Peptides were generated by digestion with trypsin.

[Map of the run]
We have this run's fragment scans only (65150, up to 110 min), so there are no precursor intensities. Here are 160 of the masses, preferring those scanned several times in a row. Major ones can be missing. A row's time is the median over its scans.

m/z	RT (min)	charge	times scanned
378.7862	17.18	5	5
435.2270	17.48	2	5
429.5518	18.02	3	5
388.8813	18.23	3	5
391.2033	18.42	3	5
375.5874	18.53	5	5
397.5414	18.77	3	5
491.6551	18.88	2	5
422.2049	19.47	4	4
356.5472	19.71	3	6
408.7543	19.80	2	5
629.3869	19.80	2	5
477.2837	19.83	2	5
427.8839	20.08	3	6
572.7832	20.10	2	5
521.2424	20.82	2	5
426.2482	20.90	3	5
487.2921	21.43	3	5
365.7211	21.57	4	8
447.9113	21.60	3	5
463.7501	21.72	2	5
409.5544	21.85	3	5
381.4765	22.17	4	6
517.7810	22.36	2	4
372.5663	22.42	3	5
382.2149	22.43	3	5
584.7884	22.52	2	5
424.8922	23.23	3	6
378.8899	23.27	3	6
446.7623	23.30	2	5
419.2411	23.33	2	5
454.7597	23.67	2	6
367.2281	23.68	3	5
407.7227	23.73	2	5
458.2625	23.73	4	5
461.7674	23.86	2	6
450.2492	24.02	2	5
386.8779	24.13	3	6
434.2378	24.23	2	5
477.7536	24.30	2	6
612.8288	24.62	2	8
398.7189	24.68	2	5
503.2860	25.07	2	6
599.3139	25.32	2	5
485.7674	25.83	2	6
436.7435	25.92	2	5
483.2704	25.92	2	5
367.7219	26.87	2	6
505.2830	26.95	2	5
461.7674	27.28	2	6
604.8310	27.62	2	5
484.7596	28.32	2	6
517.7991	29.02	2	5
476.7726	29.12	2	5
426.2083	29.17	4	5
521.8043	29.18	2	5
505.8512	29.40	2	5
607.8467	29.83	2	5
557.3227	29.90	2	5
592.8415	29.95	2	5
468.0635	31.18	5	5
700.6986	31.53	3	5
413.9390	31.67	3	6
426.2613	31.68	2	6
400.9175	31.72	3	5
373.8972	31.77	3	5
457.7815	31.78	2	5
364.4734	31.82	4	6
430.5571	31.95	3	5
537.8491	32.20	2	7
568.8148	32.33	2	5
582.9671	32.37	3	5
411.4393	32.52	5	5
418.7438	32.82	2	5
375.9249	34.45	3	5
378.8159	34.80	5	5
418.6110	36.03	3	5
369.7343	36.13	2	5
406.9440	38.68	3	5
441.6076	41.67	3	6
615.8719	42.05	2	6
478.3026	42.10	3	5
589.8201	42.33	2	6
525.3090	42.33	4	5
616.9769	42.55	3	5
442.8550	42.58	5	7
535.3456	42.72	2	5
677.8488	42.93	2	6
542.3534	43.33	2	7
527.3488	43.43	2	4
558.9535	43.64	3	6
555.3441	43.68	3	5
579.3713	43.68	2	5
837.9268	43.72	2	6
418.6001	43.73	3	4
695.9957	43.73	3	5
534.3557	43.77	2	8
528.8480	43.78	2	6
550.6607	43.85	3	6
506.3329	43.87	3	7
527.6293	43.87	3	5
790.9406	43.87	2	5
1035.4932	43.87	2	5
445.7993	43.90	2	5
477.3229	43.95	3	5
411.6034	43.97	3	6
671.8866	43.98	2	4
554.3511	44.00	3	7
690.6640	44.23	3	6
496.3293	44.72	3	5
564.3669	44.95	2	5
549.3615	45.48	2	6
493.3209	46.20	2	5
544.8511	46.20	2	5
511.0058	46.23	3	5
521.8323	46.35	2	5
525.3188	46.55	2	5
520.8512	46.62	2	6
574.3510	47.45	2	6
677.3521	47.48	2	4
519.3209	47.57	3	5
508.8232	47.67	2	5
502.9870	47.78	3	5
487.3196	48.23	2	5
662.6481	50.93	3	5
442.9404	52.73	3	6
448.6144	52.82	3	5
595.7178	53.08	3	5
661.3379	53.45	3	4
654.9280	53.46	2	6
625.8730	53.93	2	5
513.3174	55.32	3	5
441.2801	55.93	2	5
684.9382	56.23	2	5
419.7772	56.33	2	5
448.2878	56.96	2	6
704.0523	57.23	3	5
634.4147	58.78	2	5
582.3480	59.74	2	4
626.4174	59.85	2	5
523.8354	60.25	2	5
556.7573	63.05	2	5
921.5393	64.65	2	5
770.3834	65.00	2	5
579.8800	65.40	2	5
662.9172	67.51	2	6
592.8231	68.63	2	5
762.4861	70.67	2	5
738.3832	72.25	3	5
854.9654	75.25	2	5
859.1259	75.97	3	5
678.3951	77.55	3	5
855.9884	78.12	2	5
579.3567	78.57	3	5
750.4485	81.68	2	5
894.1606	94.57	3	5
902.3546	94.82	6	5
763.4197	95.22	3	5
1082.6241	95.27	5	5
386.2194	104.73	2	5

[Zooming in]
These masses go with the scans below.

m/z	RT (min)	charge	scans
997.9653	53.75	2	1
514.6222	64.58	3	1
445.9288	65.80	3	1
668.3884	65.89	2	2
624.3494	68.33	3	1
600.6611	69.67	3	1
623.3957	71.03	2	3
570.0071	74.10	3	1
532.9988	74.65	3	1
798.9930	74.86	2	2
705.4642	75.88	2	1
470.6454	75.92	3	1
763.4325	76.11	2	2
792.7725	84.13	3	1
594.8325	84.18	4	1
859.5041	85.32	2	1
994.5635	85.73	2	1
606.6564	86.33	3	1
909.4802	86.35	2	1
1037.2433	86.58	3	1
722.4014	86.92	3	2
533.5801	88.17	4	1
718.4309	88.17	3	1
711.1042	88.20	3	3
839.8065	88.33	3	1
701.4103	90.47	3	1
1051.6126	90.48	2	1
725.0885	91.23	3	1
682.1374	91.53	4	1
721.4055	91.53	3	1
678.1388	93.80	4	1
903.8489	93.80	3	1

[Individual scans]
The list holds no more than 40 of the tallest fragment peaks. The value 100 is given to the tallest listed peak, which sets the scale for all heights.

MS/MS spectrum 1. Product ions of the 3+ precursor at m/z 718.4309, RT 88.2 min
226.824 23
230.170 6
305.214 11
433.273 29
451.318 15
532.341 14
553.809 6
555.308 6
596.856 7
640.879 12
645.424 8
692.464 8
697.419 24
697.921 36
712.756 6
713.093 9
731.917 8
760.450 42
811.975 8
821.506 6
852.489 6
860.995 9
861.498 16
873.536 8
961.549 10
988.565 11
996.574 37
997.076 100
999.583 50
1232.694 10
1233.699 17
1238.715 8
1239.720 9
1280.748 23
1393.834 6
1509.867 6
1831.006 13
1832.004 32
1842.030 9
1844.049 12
Proposed peptides: {"[TMTpro]-QVIDIPNLIELQK[TMTpro] with a sodium ion in place of a proton (+21.982 Da) (unlocalised)": "probable, 90%"}
Fragment ions: 451.32 = y1, 692.46 = y3, 1280.75 = y8, 640.88 = y8(2+), 1393.83 = y9, 697.42 = y9(2+), 433.27 = b1, 532.34 = b2, 645.42 = b3, 760.45 = b4, 873.54 = b5, 852.49 = y12-NH3(2+), 712.76 = p-NH3(3+), 305.21 = tag ion, 697.92 = y9(2+) iso1, 713.09 = p-NH3(3+) iso1

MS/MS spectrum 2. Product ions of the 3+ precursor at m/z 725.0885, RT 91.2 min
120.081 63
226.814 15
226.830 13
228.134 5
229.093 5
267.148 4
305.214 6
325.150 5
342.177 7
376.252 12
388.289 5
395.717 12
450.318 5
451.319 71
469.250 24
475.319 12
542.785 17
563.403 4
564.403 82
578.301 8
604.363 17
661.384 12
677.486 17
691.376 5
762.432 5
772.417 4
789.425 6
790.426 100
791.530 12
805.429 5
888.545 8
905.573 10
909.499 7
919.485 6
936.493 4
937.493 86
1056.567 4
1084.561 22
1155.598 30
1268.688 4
Proposed peptides: {"[TMTpro]-AVEGEFFALNNLLK[TMTpro]": "secure, 99%"}
Fragment ions: 451.32 = y1, 564.40 = y2, 677.49 = y3, 791.53 = y4, 905.57 = y5, 376.25 = b1, 475.32 = b2, 604.36 = b3, 661.38 = b4, 790.43 = b5, 937.49 = b6, 1084.56 = b7, 1155.60 = b8, 1268.69 = b9, 888.55 = y5-NH3, 772.42 = b5-H2O, 919.49 = b6-H2O, 762.43 = a5, 909.50 = a6, 1056.57 = a7, 228.13 = int LN, 229.09 = int NN, 342.18 = int LNN, 120.08 = imm. F, 305.21 = tag ion

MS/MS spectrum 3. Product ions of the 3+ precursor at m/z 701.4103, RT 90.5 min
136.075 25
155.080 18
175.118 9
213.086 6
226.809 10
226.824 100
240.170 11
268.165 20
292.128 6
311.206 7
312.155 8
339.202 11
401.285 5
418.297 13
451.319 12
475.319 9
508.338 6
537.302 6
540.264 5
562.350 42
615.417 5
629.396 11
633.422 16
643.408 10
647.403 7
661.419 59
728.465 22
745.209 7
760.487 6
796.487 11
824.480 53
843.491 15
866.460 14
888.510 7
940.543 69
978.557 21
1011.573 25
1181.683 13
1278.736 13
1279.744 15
Proposed peptides: {"[TMTpro]-LGSVYPGIAPDVVEILR": "secure, 99%"}
Fragment ions: 175.12 = y1, 401.29 = y3, 629.40 = y5, 728.47 = y6, 843.49 = y7, 940.54 = y8, 1011.57 = y9, 1181.68 = y11, 1278.74 = y12, 418.30 = b1, 475.32 = b2, 562.35 = b3, 661.42 = b4, 824.48 = b5, 978.56 = b7, 643.41 = b4-H2O, 633.42 = a4, 796.49 = a5, 155.08 = int PG, 213.09 = int PD, 268.17 = int PGI, 312.16 = int PDV, 339.20 = int PGIA, 540.26 = int PDVVE, 136.08 = imm. Y, 1279.74 = y12 iso1

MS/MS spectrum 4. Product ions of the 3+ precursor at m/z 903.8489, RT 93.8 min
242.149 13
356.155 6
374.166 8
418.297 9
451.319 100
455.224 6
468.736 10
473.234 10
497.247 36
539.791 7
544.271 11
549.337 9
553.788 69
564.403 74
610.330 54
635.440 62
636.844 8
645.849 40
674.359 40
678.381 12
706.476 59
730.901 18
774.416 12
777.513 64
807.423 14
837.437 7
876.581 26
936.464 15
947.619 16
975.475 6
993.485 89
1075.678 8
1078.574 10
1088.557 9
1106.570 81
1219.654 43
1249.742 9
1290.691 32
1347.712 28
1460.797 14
Proposed peptides: {"[TMTpro]-LMEEEGILAGISSGAAVAAALK[TMTpro]": "secure, 99%"}
Fragment ions: 451.32 = y1, 564.40 = y2, 635.44 = y3, 706.48 = y4, 777.51 = y5, 876.58 = y6, 947.62 = y7, 1075.68 = y9, 1249.74 = y11, 418.30 = b1, 549.34 = b2, 678.38 = b3, 807.42 = b4, 936.46 = b5, 993.49 = b6, 1106.57 = b7, 1219.65 = b8, 1290.69 = b9, 1347.71 = b10, 1460.80 = b11, 975.48 = b6-H2O, 1088.56 = b7-H2O, 1078.57 = a7, 242.15 = int LAG

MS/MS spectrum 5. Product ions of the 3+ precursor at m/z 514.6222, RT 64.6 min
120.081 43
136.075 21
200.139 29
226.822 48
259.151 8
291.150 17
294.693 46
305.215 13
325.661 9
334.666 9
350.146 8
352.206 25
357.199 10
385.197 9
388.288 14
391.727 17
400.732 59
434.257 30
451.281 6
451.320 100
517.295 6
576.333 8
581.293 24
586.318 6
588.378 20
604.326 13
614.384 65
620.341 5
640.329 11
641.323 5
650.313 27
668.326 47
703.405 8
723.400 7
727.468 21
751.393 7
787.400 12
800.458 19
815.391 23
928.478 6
Proposed peptides: {"[TMTpro]-EM[Oxidation]SFLYK[TMTpro]": "secure, 99%"}
Fragment ions: 451.32 = y1, 614.38 = y2, 727.47 = y3, 434.26 = b1, 581.29 = b2, 668.33 = b3, 815.39 = b4, 928.48 = b5, 517.30 = b2-CH4SO, 604.33 = b3-CH4SO, 650.31 = b3-H2O, 751.39 = b4-CH4SO, 640.33 = a3, 787.40 = a4, 120.08 = imm. F, 136.08 = imm. Y, 305.22 = tag ion

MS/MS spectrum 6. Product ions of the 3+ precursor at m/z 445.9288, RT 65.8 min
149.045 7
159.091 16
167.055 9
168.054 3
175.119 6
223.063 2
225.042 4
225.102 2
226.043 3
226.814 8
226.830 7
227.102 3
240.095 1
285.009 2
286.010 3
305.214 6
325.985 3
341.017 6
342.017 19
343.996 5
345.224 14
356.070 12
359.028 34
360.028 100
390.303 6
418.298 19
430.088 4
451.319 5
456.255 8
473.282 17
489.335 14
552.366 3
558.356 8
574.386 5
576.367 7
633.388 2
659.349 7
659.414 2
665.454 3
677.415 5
Proposed peptides: {"[TMTpro]-LASTWQGIR": "secure, 99%"}
Fragment ions: 175.12 = y1, 345.22 = y3, 473.28 = y4, 418.30 = b1, 489.34 = b2, 576.37 = b3, 677.42 = b4, 456.26 = y4-NH3, 558.36 = b3-H2O, 390.30 = a1, 159.09 = imm. W, 305.21 = tag ion

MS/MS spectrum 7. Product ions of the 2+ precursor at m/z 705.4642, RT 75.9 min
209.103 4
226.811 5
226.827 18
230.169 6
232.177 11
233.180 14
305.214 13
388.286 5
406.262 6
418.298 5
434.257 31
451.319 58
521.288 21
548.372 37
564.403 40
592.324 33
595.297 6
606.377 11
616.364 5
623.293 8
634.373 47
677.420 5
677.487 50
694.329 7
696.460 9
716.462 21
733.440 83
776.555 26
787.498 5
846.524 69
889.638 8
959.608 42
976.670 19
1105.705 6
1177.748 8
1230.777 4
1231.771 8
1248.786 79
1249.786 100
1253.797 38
Proposed peptides: {"[TMTpro]-ESLVLLK[TMTpro]": "secure, 99%"}
Fragment ions: 451.32 = y1, 564.40 = y2, 677.49 = y3, 776.56 = y4, 889.64 = y5, 976.67 = y6, 434.26 = b1, 521.29 = b2, 634.37 = b3, 733.44 = b4, 846.52 = b5, 959.61 = b6, 616.36 = b3-H2O, 406.26 = a1, 606.38 = a3, 696.46 = p-H2O(2+), 305.21 = tag ion

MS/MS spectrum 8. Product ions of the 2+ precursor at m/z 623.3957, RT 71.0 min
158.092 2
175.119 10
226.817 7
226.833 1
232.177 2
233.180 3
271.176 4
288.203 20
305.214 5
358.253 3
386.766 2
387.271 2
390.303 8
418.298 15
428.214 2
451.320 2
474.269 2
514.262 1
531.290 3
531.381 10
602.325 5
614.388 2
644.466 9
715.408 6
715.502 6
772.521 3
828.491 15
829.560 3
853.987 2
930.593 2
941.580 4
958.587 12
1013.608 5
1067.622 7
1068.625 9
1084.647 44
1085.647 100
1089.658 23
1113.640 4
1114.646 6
Proposed peptides: {"[TMTpro]-IILAGGELR": "secure, 99%"}
Fragment ions: 175.12 = y1, 288.20 = y2, 474.27 = y4, 531.29 = y5, 602.33 = y6, 715.41 = y7, 828.49 = y8, 418.30 = b1, 531.38 = b2, 644.47 = b3, 715.50 = b4, 772.52 = b5, 958.59 = b7, 158.09 = y1-NH3, 271.18 = y2-NH3, 514.26 = y5-NH3, 390.30 = a1, 930.59 = a7, 614.39 = p-H2O(2+), 305.21 = tag ion

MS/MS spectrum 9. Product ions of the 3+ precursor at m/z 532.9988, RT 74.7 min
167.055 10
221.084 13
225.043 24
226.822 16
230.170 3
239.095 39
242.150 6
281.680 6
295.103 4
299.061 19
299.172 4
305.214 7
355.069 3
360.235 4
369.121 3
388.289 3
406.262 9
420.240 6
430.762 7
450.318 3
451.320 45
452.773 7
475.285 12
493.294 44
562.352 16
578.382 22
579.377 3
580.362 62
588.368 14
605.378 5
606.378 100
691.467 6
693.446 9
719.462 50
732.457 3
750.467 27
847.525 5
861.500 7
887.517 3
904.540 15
Proposed peptides: {"[TMTpro]-TSILQGLEK[TMTpro]": "secure, 99%"}
Fragment ions: 451.32 = y1, 580.36 = y2, 693.45 = y3, 750.47 = y4, 406.26 = b1, 493.29 = b2, 606.38 = b3, 719.46 = b4, 847.53 = b5, 904.54 = b6, 562.35 = y2-H2O, 281.68 = y2-H2O(2+), 732.46 = y4-H2O, 861.50 = y5-NH3, 430.76 = y5-H2O(2+), 475.29 = b2-H2O, 588.37 = b3-H2O, 887.52 = b6-NH3, 578.38 = a3, 691.47 = a4, 242.15 = int LQ, 299.17 = int LQG, 305.21 = tag ion

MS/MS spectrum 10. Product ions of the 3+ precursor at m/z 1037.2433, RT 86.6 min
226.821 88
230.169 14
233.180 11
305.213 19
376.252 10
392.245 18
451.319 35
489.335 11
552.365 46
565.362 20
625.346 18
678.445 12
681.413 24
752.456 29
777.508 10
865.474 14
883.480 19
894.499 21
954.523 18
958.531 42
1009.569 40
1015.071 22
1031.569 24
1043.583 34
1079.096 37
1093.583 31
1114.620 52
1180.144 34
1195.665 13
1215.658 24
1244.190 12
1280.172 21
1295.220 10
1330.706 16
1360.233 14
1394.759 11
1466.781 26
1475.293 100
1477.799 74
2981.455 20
Proposed peptides: {"[TMTpro]-ALQNFYEEWK[TMTpro]NDSVVINK[TMTpro]": "probable, 85%"}
Fragment ions: 451.32 = y1, 565.36 = y2, 678.45 = y3, 777.51 = y4, 376.25 = b1, 489.34 = b2, 1031.57 = p-NH3(3+), 305.21 = tag ion

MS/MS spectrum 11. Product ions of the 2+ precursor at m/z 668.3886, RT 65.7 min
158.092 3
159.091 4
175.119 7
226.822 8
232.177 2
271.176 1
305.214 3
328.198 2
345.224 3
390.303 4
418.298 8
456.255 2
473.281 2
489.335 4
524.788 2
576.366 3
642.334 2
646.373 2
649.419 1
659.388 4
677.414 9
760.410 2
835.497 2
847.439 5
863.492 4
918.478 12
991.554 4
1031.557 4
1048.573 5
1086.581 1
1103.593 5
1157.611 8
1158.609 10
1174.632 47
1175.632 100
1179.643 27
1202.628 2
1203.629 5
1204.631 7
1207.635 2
Same neutral mass as scan 6, at another charge and at about the same time. Recurring here: that scan's b1, b2, b3, b4, y1, y3 and y4.
Proposed peptides: {"[TMTpro]-LASTWQGIR": "secure, 99%"}
Fragment ions: 175.12 = y1, 345.22 = y3, 473.28 = y4, 760.41 = y6, 847.44 = y7, 918.48 = y8, 418.30 = b1, 489.34 = b2, 576.37 = b3, 677.41 = b4, 863.49 = b5, 991.55 = b6, 1048.57 = b7, 158.09 = y1-NH3, 271.18 = y2-NH3, 328.20 = y3-NH3, 456.26 = y4-NH3, 642.33 = y5-NH3, 390.30 = a1, 649.42 = a4, 835.50 = a5, 659.39 = p-H2O(2+), 159.09 = imm. W, 305.21 = tag ion

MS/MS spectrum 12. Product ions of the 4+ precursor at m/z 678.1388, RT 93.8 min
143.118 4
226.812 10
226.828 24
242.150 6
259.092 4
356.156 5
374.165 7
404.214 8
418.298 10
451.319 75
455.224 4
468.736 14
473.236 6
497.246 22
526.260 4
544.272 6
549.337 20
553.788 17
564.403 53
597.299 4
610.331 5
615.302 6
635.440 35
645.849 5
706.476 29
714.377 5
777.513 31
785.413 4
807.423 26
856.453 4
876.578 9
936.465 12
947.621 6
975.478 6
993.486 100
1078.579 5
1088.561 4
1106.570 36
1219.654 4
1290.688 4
Same neutral mass as scan 4, in a different charge state and at about the same time. Shared peaks include that scan's b9, y1, y2, y3, y4, y5, y6 and y7.
Proposed peptides: {"[TMTpro]-LMEEEGILAGISSGAAVAAALK[TMTpro]": "secure, 99%"}
Fragment ions: 451.32 = y1, 564.40 = y2, 635.44 = y3, 706.48 = y4, 777.51 = y5, 876.58 = y6, 947.62 = y7, 418.30 = b1, 549.34 = b2, 807.42 = b4, 936.47 = b5, 993.49 = b6, 1106.57 = b7, 1219.65 = b8, 1290.69 = b9, 975.48 = b6-H2O, 1088.56 = b7-H2O, 1078.58 = a7, 242.15 = int LAG, 259.09 = int EE

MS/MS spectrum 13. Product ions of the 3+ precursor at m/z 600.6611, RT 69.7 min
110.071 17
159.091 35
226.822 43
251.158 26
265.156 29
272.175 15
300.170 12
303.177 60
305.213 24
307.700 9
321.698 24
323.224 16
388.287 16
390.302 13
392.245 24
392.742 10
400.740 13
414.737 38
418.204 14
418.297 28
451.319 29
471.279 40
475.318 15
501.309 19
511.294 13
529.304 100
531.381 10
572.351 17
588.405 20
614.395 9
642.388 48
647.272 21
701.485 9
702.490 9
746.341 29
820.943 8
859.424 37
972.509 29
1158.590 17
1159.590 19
Proposed peptides: {"[TMTpro]-SHIWLLVNDDQR": "secure, 99%"}
Fragment ions: 303.18 = y2, 418.20 = y3, 647.27 = y5, 746.34 = y6, 859.42 = y7, 972.51 = y8, 1158.59 = y9, 392.25 = b1, 529.30 = b2, 265.16 = b2(2+), 642.39 = b3, 321.70 = b3(2+), 414.74 = b4(2+), 471.28 = b5(2+), 511.29 = b2-H2O, 501.31 = a2, 614.40 = a3, 272.18 = int IW-CO, 300.17 = int IW, 110.07 = imm. H, 159.09 = imm. W, 305.21 = tag ion, 1159.59 = y9 iso1

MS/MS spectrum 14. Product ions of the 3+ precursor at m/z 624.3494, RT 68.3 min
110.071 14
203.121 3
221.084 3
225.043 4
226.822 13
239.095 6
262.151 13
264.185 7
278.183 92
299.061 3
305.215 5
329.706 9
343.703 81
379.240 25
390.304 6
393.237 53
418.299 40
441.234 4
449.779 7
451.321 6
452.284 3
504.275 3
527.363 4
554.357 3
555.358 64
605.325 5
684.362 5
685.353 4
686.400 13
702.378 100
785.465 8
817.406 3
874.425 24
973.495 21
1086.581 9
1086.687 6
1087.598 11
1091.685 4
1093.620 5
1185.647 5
Proposed peptides: {"[TMTpro]-IHMVIVGDPTIESR": "secure, 99%"}
Fragment ions: 262.15 = y2, 504.28 = y4, 605.33 = y5, 702.38 = y6, 817.41 = y7, 874.43 = y8, 973.50 = y9, 1086.58 = y10, 1185.65 = y11, 418.30 = b1, 555.36 = b2, 278.18 = b2(2+), 686.40 = b3, 343.70 = b3(2+), 785.47 = b4, 393.24 = b4(2+), 449.78 = b5(2+), 684.36 = y6-H2O, 685.35 = y6-NH3, 390.30 = a1, 527.36 = a2, 441.23 = int PTIE, 110.07 = imm. H, 305.22 = tag ion

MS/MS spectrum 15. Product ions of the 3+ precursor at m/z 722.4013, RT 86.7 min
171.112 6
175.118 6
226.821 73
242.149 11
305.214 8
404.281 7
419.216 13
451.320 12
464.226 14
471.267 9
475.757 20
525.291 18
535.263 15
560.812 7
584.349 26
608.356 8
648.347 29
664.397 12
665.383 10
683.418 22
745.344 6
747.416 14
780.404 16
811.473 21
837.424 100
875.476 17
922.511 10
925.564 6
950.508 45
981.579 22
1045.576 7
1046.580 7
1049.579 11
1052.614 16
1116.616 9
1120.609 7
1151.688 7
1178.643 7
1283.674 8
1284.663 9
Proposed peptides: {"[TMTpro]-TTTGDGIVAGLQVLAAM[Oxidation]AR": "secure, 99%"}
Fragment ions: 175.12 = y1, 464.23 = y4, 535.26 = y5, 648.35 = y6, 747.42 = y7, 875.48 = y8, 1045.58 = y10, 1116.62 = y11, 608.36 = b3, 780.40 = b5, 837.42 = b6, 950.51 = b7, 1049.58 = b8, 1120.61 = b9, 471.27 = y5-CH4SO, 584.35 = y6-CH4SO, 683.42 = y7-CH4SO, 811.47 = y8-CH4SO, 981.58 = y10-CH4SO, 1052.61 = y11-CH4SO, 1151.69 = y12-CH4SO, 922.51 = a7, 171.11 = int GI, 242.15 = int LQ, 305.21 = tag ion, 1046.58 = y10 iso1

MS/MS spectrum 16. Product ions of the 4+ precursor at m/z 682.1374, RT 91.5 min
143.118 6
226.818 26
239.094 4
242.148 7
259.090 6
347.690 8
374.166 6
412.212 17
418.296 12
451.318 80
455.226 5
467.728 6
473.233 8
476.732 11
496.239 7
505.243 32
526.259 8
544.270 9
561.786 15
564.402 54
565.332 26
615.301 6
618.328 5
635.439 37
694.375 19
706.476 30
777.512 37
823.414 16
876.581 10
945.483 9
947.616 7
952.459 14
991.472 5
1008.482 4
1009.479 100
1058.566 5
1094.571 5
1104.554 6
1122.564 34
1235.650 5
Compared with scan 12, this peptide measures about 15.99 Da heavier. The peaks in common include that scan's b1, y1, y2, y3, y4, y5, y6 and y7. Shifted by that mass: scan 12's b2 to 565.33, b4 to 823.41, b5 to 952.46, b6 to 1009.48, b7 to 1122.56.
Proposed peptides: {"[TMTpro]-LM[Oxidation]EEEGILAGISSGAAVAAALK[TMTpro]": "secure, 99%"}
Fragment ions: 451.32 = y1, 564.40 = y2, 635.44 = y3, 706.48 = y4, 777.51 = y5, 876.58 = y6, 947.62 = y7, 418.30 = b1, 565.33 = b2, 694.38 = b3, 823.41 = b4, 952.46 = b5, 1009.48 = b6, 1122.56 = b7, 1235.65 = b8, 945.48 = b6-CH4SO, 991.47 = b6-H2O, 1058.57 = b7-CH4SO, 1104.55 = b7-H2O, 1094.57 = a7, 242.15 = int LAG, 259.09 = int EE

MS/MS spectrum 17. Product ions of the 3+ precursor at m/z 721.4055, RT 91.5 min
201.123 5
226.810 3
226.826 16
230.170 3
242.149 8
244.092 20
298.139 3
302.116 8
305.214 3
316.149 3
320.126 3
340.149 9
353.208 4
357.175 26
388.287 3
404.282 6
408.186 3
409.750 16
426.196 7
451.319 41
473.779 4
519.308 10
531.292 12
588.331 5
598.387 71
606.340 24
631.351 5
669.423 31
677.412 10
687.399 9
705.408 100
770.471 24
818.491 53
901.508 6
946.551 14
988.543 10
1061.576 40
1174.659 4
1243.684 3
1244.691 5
Proposed peptides: {"[TMTpro]-VDSVLQDISMTAFK[TMTpro]": "secure, 99%"}
Fragment ions: 451.32 = y1, 598.39 = y2, 669.42 = y3, 770.47 = y4, 901.51 = y5, 988.54 = y6, 404.28 = b1, 519.31 = b2, 606.34 = b3, 705.41 = b4, 818.49 = b5, 946.55 = b6, 1061.58 = b7, 1174.66 = b8, 588.33 = b3-H2O, 687.40 = b4-H2O, 1243.68 = b9-H2O, 677.41 = a4, 201.12 = int IS, 242.15 = int LQ, 244.09 = int QD, 298.14 = int DIS-H2O, 302.12 = int SMT-H2O, 316.15 = int DIS, 320.13 = int SMT, 357.18 = int LQD, 305.21 = tag ion, 1244.69 = b9-H2O iso1

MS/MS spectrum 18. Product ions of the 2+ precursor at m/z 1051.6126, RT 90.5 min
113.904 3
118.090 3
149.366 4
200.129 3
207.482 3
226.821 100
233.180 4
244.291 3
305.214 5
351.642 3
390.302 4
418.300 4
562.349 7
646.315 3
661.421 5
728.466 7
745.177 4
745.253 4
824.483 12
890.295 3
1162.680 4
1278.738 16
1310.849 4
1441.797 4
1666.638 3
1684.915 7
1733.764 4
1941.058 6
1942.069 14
Same neutral mass as scan 3, in a different charge state and at about the same time. Shared peaks include scan 3's b1, b3, b4, b5, y6 and y12.
Proposed peptides: {"[TMTpro]-LGSVYPGIAPDVVEILR": "probable, 90%"}
Fragment ions: 728.47 = y6, 1278.74 = y12, 1441.80 = y13, 1684.92 = y16, 418.30 = b1, 562.35 = b3, 661.42 = b4, 824.48 = b5, 1162.68 = b9, 390.30 = a1, 305.21 = tag ion

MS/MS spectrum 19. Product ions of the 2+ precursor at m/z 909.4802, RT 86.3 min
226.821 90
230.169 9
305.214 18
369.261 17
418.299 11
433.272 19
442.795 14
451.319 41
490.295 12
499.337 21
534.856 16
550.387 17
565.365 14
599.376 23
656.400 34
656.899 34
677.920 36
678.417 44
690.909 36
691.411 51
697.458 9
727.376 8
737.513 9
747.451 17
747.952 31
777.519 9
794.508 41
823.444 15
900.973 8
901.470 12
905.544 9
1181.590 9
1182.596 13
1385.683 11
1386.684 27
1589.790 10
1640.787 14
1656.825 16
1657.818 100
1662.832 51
Proposed peptides: {"[TMTpro]-QGFGTAESFMALVR": "probable, 90%"}
Fragment ions: 823.44 = y7, 1181.59 = y11, 1385.68 = y13, 433.27 = b1, 490.30 = b2, 369.26 = y3-H2O, 900.97 = p-NH3(2+), 305.21 = tag ion, 901.47 = p-NH3(2+) iso1, 1182.60 = y11 iso1

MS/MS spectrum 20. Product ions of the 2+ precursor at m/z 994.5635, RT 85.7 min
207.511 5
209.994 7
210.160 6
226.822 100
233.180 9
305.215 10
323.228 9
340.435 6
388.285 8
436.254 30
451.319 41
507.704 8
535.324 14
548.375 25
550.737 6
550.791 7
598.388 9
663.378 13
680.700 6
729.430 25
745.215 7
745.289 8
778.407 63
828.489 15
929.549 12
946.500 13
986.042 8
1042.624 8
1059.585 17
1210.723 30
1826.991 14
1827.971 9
Proposed peptides: {"[TMTpro]-MVQDPAITVMFK[TMTpro]": "secure, 99%"}
Fragment ions: 451.32 = y1, 598.39 = y2, 729.43 = y3, 828.49 = y4, 929.55 = y5, 1042.62 = y6, 1210.72 = y8, 436.25 = b1, 535.32 = b2, 663.38 = b3, 778.41 = b4, 946.50 = b6, 1059.59 = b7, 986.04 = p-NH3(2+), 305.22 = tag ion

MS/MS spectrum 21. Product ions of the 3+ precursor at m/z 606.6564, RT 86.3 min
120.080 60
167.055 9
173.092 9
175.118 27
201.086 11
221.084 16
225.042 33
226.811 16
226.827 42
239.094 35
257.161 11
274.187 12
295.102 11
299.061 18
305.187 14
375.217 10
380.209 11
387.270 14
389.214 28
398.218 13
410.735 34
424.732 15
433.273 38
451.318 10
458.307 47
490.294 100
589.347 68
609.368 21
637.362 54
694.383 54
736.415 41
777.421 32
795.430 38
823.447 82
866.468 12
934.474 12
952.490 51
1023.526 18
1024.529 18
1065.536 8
The same neutral mass as scan 19, in a different charge state and at about the same time. The peaks in common include scan 19's b1, b2 and y7.
Proposed peptides: {"[TMTpro]-QGFGTAESFMALVR": "secure, 99%"}
Fragment ions: 175.12 = y1, 274.19 = y2, 387.27 = y3, 458.31 = y4, 589.35 = y5, 736.42 = y6, 823.45 = y7, 952.49 = y8, 1023.53 = y9, 433.27 = b1, 490.29 = b2, 637.36 = b3, 694.38 = b4, 795.43 = b5, 866.47 = b6, 257.16 = y2-NH3, 934.47 = y8-H2O, 777.42 = b5-H2O, 609.37 = a3, 173.09 = int TA, 201.09 = int AE, 120.08 = imm. F, 1024.53 = y9 iso1

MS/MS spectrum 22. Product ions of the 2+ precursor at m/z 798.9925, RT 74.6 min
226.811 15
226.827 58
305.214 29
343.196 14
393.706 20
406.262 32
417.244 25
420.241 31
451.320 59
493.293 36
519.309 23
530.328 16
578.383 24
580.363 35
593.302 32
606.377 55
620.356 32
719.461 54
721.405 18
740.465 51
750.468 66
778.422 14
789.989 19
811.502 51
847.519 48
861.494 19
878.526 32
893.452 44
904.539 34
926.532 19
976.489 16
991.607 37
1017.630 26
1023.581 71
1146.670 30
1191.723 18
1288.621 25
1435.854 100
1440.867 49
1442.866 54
Same neutral mass as scan 9, in a different charge state and at about the same time. Recurring here: scan 9's b2, b3, b4, b5, b6, y1, y2 and y4.
Proposed peptides: {"[TMTpro]-TSILQGLEK[TMTpro]": "secure, 99%"}
Fragment ions: 451.32 = y1, 580.36 = y2, 750.47 = y4, 878.53 = y5, 991.61 = y6, 1191.72 = y8, 406.26 = b1, 493.29 = b2, 606.38 = b3, 719.46 = b4, 847.52 = b5, 904.54 = b6, 1017.63 = b7, 1146.67 = b8, 861.49 = y5-NH3, 578.38 = a3, 789.99 = p-H2O(2+), 305.21 = tag ion

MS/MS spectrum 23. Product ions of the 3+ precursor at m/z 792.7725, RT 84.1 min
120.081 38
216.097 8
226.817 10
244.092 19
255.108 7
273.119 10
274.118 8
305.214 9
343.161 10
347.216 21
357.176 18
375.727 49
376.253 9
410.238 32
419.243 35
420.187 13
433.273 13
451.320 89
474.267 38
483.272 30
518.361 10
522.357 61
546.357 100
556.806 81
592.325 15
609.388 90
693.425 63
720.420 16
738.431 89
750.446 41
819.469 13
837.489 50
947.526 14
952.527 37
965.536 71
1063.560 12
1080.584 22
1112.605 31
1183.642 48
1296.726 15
Proposed peptides: {"[TMTpro]-AGIFGSQFAIQDVESAK[TMTpro]": "secure, 99%"}
Fragment ions: 451.32 = y1, 522.36 = y2, 609.39 = y3, 738.43 = y4, 952.53 = y6, 1080.58 = y7, 376.25 = b1, 433.27 = b2, 546.36 = b3, 693.43 = b4, 750.45 = b5, 965.54 = b7, 1112.61 = b8, 1183.64 = b9, 1296.73 = b10, 720.42 = y4-H2O, 1063.56 = y7-NH3, 819.47 = b6-H2O, 947.53 = b7-H2O, 518.36 = a3, 216.10 = int SQ, 244.09 = int QD, 255.11 = int GSQ-H2O, 273.12 = int GSQ, 343.16 = int QDV, 357.18 = int IQD, 420.19 = int FGSQ, 120.08 = imm. F, 305.21 = tag ion

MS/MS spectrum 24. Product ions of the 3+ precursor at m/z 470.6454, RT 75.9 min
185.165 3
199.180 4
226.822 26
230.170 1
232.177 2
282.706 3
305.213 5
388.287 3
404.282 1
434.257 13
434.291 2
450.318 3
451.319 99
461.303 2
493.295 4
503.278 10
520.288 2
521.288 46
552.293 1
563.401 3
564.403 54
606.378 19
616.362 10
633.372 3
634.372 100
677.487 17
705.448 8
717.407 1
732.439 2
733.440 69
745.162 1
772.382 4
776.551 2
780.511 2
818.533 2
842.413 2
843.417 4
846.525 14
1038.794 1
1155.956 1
Same neutral mass as scan 7, at another charge and at about the same time. Shared peaks include scan 7's b2, b3, b4, b5, y1, y2, y3 and y4.
Proposed peptides: {"[TMTpro]-ESLVLLK[TMTpro]": "secure, 98%"}
Fragment ions: 451.32 = y1, 564.40 = y2, 282.71 = y2(2+), 677.49 = y3, 776.55 = y4, 434.26 = b1, 521.29 = b2, 634.37 = b3, 733.44 = b4, 846.53 = b5, 434.29 = y1-NH3, 503.28 = b2-H2O, 616.36 = b3-H2O, 493.30 = a2, 606.38 = a3, 705.45 = a4, 818.53 = a5, 305.21 = tag ion

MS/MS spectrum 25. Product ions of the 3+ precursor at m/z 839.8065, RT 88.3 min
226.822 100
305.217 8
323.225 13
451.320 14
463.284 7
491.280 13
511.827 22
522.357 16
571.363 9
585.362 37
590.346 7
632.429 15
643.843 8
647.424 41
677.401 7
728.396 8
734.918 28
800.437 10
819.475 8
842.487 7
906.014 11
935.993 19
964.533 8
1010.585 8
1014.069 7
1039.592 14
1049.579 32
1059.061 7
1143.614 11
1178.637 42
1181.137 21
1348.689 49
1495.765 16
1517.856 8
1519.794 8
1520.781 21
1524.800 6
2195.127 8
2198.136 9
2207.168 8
Proposed peptides: {"[TMTpro]-GEVK[TMTpro]FPSDMVGDFVLLR": "secure, 99%"}
Fragment ions: 647.42 = y5, 819.48 = y7, 1049.58 = y9, 1348.69 = y12, 1495.77 = y13, 964.53 = y14(2+), 1014.07 = y15(2+), 491.28 = b2, 590.35 = b3, 511.83 = b4(2+), 585.36 = b5(2+), 677.40 = b7(2+), 734.92 = b8(2+), 800.44 = b9(2+), 935.99 = b12(2+), 1059.06 = b14(2+), 463.28 = a2, 305.22 = tag ion

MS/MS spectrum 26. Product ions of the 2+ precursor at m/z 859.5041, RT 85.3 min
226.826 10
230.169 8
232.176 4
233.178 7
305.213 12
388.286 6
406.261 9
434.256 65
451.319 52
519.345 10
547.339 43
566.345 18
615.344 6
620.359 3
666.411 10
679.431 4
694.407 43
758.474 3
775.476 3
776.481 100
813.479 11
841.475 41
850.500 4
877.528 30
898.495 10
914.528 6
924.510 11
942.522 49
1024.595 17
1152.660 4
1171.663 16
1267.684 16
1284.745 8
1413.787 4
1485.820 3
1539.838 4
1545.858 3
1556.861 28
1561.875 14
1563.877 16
Proposed peptides: {"[TMTpro]-EIFFTPLDK[TMTpro]": "secure, 99%"}
Fragment ions: 451.32 = y1, 566.35 = y2, 679.43 = y3, 776.48 = y4, 877.53 = y5, 1024.60 = y6, 1171.66 = y7, 1284.75 = y8, 434.26 = b1, 547.34 = b2, 694.41 = b3, 841.48 = b4, 942.52 = b5, 1152.66 = b7, 1267.68 = b8, 758.47 = y4-H2O, 924.51 = b5-H2O, 406.26 = a1, 519.35 = a2, 666.41 = a3, 813.48 = a4, 914.53 = a5, 850.50 = p-H2O(2+), 305.21 = tag ion

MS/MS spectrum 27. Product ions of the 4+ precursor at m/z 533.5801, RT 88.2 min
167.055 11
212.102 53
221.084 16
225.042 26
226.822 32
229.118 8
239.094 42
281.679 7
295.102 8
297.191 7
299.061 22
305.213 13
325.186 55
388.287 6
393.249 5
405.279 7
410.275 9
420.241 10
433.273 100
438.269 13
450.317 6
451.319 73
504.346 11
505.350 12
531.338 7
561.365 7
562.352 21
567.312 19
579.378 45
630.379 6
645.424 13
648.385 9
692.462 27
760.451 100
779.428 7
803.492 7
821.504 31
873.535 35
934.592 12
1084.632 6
Against scan 1, this peptide measures about 21.98 Da lighter. The peaks in common include scan 1's b1, b3, b4, b5, y1 and y3.
Proposed peptides: {"[TMTpro]-QVIDIPNLIELQK[TMTpro]": "secure, 99%"}
Fragment ions: 451.32 = y1, 579.38 = y2, 692.46 = y3, 821.50 = y4, 934.59 = y5, 433.27 = b1, 645.42 = b3, 760.45 = b4, 873.54 = b5, 1084.63 = b7, 561.37 = y2-H2O, 562.35 = y2-NH3, 281.68 = y2-NH3(2+), 803.49 = y4-H2O, 405.28 = a1, 504.35 = a2, 212.10 = int PN, 229.12 = int ID, 325.19 = int IPN, 438.27 = int IPNL, 567.31 = int PNLIE, 305.21 = tag ion

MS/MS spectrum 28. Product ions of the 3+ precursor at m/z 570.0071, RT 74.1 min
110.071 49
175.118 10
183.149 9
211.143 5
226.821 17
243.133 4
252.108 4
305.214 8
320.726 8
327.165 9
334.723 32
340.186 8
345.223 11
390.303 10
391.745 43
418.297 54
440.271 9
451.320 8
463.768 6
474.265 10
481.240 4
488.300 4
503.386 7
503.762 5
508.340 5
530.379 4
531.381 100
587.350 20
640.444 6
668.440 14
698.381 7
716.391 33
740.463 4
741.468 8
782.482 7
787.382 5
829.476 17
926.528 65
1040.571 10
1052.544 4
Proposed peptides: {"[TMTpro]-LLHNPLEIEVAR": "secure, 99%"}
Fragment ions: 175.12 = y1, 345.22 = y3, 474.27 = y4, 587.35 = y5, 716.39 = y6, 829.48 = y7, 926.53 = y8, 463.77 = y8(2+), 1040.57 = y9, 418.30 = b1, 531.38 = b2, 668.44 = b3, 334.72 = b3(2+), 782.48 = b4, 391.75 = b4(2+), 440.27 = b5(2+), 698.38 = y6-H2O, 488.30 = b6-NH3(2+), 390.30 = a1, 503.39 = a2, 640.44 = a3, 183.15 = int PL-CO, 211.14 = int PL, 243.13 = int LE, 252.11 = int HN, 340.19 = int PLE, 110.07 = imm. H, 305.21 = tag ion

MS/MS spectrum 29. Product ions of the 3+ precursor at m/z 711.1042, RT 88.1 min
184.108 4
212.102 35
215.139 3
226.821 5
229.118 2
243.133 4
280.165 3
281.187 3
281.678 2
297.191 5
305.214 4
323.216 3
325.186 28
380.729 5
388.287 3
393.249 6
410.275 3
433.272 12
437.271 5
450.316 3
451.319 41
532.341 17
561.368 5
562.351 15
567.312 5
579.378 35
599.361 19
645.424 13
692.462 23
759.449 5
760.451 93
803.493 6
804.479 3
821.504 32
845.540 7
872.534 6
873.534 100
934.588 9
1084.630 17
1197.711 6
The same neutral mass as scan 27, at another charge and at about the same time. The peaks in common include that scan's b4, b5, b7, y1, y2, y3, y4 and y5.
Proposed peptides: {"[TMTpro]-QVIDIPNLIELQK[TMTpro]": "secure, 99%"}
Fragment ions: 451.32 = y1, 579.38 = y2, 692.46 = y3, 821.50 = y4, 934.59 = y5, 433.27 = b1, 532.34 = b2, 645.42 = b3, 760.45 = b4, 873.53 = b5, 1084.63 = b7, 1197.71 = b8, 561.37 = y2-H2O, 562.35 = y2-NH3, 281.68 = y2-NH3(2+), 803.49 = y4-H2O, 804.48 = y4-NH3, 845.54 = a5, 184.11 = int PN-CO, 212.10 = int PN, 215.14 = int IE-CO, 229.12 = int ID, 243.13 = int IE, 325.19 = int IPN, 567.31 = int PNLIE, 305.21 = tag ion

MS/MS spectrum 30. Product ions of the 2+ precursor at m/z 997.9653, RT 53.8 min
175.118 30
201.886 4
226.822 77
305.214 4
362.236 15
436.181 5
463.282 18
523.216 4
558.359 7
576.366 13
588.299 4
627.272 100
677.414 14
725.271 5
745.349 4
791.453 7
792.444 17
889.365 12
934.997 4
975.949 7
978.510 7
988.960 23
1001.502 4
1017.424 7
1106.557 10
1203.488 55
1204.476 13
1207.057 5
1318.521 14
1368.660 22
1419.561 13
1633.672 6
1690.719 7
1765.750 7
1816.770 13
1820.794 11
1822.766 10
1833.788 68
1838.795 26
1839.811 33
Proposed peptides: {"[TMTpro]-GTLTN[Deamidated]GEQFDSSYDR": "secure, 98%"}
Fragment ions: 175.12 = y1, 627.27 = y5, 889.37 = y7, 1017.42 = y8, 1203.49 = y10, 1318.52 = y11, 1419.56 = y12, 362.24 = b1, 463.28 = b2, 576.37 = b3, 677.41 = b4, 792.44 = b5, 978.51 = b7, 1106.56 = b8, 1368.66 = b10, 1820.79 = b14, 436.18 = y3-NH3, 523.22 = y4-NH3, 725.27 = y6-NH3, 558.36 = b3-H2O, 988.96 = p-H2O(2+), 305.21 = tag ion

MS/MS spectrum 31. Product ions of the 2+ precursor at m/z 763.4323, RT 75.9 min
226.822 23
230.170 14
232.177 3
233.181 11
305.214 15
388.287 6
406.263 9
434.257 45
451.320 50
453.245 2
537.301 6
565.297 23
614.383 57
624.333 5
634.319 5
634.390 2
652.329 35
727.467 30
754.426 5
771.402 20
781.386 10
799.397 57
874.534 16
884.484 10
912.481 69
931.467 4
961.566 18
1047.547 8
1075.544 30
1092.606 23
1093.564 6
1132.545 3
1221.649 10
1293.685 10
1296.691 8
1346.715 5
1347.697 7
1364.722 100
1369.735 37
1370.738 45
Compared with scan 5, the neutral mass is about 15.99 Da lighter. Shared peaks include scan 5's b1, y1, y2 and y3. Moved by the same mass: scan 5's b2 to 565.30, b3 to 652.33, b4 to 799.40, b5 to 912.48.
Proposed peptides: {"[TMTpro]-EMSFLYK[TMTpro]": "secure, 99%"}
Fragment ions: 451.32 = y1, 614.38 = y2, 727.47 = y3, 874.53 = y4, 961.57 = y5, 1092.61 = y6, 434.26 = b1, 565.30 = b2, 652.33 = b3, 799.40 = b4, 912.48 = b5, 1075.54 = b6, 634.32 = b3-H2O, 781.39 = b4-H2O, 406.26 = a1, 537.30 = a2, 624.33 = a3, 771.40 = a4, 884.48 = a5, 1047.55 = a6, 754.43 = p-H2O(2+), 305.21 = tag ion

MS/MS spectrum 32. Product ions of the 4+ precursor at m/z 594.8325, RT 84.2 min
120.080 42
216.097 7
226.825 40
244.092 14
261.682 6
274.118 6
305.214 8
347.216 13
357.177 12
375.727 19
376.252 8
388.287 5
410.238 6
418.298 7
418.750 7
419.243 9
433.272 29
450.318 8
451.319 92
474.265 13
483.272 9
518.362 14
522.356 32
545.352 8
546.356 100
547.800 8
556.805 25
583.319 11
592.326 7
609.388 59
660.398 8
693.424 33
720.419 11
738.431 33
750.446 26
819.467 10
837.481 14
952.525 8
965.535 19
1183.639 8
The same neutral mass as scan 23, at another charge and at about the same time. The peaks in common include scan 23's b5, b7, b9, y1, y2, y3, y4 and y6.
Proposed peptides: {"[TMTpro]-AGIFGSQFAIQDVESAK[TMTpro]": "secure, 99%"}
Fragment ions: 451.32 = y1, 522.36 = y2, 261.68 = y2(2+), 609.39 = y3, 738.43 = y4, 952.53 = y6, 376.25 = b1, 433.27 = b2, 546.36 = b3, 693.42 = b4, 750.45 = b5, 837.48 = b6, 965.54 = b7, 1183.64 = b9, 720.42 = y4-H2O, 819.47 = b6-H2O, 518.36 = a3, 216.10 = int SQ, 244.09 = int QD, 357.18 = int IQD, 120.08 = imm. F, 305.21 = tag ion

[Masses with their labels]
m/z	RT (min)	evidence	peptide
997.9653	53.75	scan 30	[TMTpro]-GTLTN[Deamidated]GEQFDSSYDR
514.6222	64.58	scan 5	[TMTpro]-EM[Oxidation]SFLYK[TMTpro]
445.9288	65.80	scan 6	[TMTpro]-LASTWQGIR
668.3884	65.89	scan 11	[TMTpro]-LASTWQGIR
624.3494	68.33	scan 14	[TMTpro]-IHMVIVGDPTIESR
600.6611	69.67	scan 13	[TMTpro]-SHIWLLVNDDQR
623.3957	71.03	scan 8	[TMTpro]-IILAGGELR
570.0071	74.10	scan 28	[TMTpro]-LLHNPLEIEVAR
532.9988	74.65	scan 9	[TMTpro]-TSILQGLEK[TMTpro]
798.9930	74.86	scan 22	[TMTpro]-TSILQGLEK[TMTpro]
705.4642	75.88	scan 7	[TMTpro]-ESLVLLK[TMTpro]
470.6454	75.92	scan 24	[TMTpro]-ESLVLLK[TMTpro]
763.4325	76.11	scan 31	[TMTpro]-EMSFLYK[TMTpro]
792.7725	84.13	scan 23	[TMTpro]-AGIFGSQFAIQDVESAK[TMTpro]
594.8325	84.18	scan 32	[TMTpro]-AGIFGSQFAIQDVESAK[TMTpro]
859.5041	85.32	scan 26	[TMTpro]-EIFFTPLDK[TMTpro]
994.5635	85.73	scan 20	[TMTpro]-MVQDPAITVMFK[TMTpro]
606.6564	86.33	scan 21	[TMTpro]-QGFGTAESFMALVR
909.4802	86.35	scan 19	[TMTpro]-QGFGTAESFMALVR
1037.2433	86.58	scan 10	[TMTpro]-ALQNFYEEWK[TMTpro]NDSVVINK[TMTpro]
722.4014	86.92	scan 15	[TMTpro]-TTTGDGIVAGLQVLAAM[Oxidation]AR
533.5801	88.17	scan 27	[TMTpro]-QVIDIPNLIELQK[TMTpro]
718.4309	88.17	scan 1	[TMTpro]-QVIDIPNLIELQK[TMTpro], carrying a sodium ion in place of a proton (+21.982 Da) at an undetermined site
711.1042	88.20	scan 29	[TMTpro]-QVIDIPNLIELQK[TMTpro]
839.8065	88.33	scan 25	[TMTpro]-GEVK[TMTpro]FPSDMVGDFVLLR
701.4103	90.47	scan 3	[TMTpro]-LGSVYPGIAPDVVEILR
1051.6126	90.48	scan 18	[TMTpro]-LGSVYPGIAPDVVEILR
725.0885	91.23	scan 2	[TMTpro]-AVEGEFFALNNLLK[TMTpro]
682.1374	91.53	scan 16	[TMTpro]-LM[Oxidation]EEEGILAGISSGAAVAAALK[TMTpro]
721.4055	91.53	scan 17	[TMTpro]-VDSVLQDISMTAFK[TMTpro]
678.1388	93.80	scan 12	[TMTpro]-LMEEEGILAGISSGAAVAAALK[TMTpro]
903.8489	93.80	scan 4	[TMTpro]-LMEEEGILAGISSGAAVAAALK[TMTpro]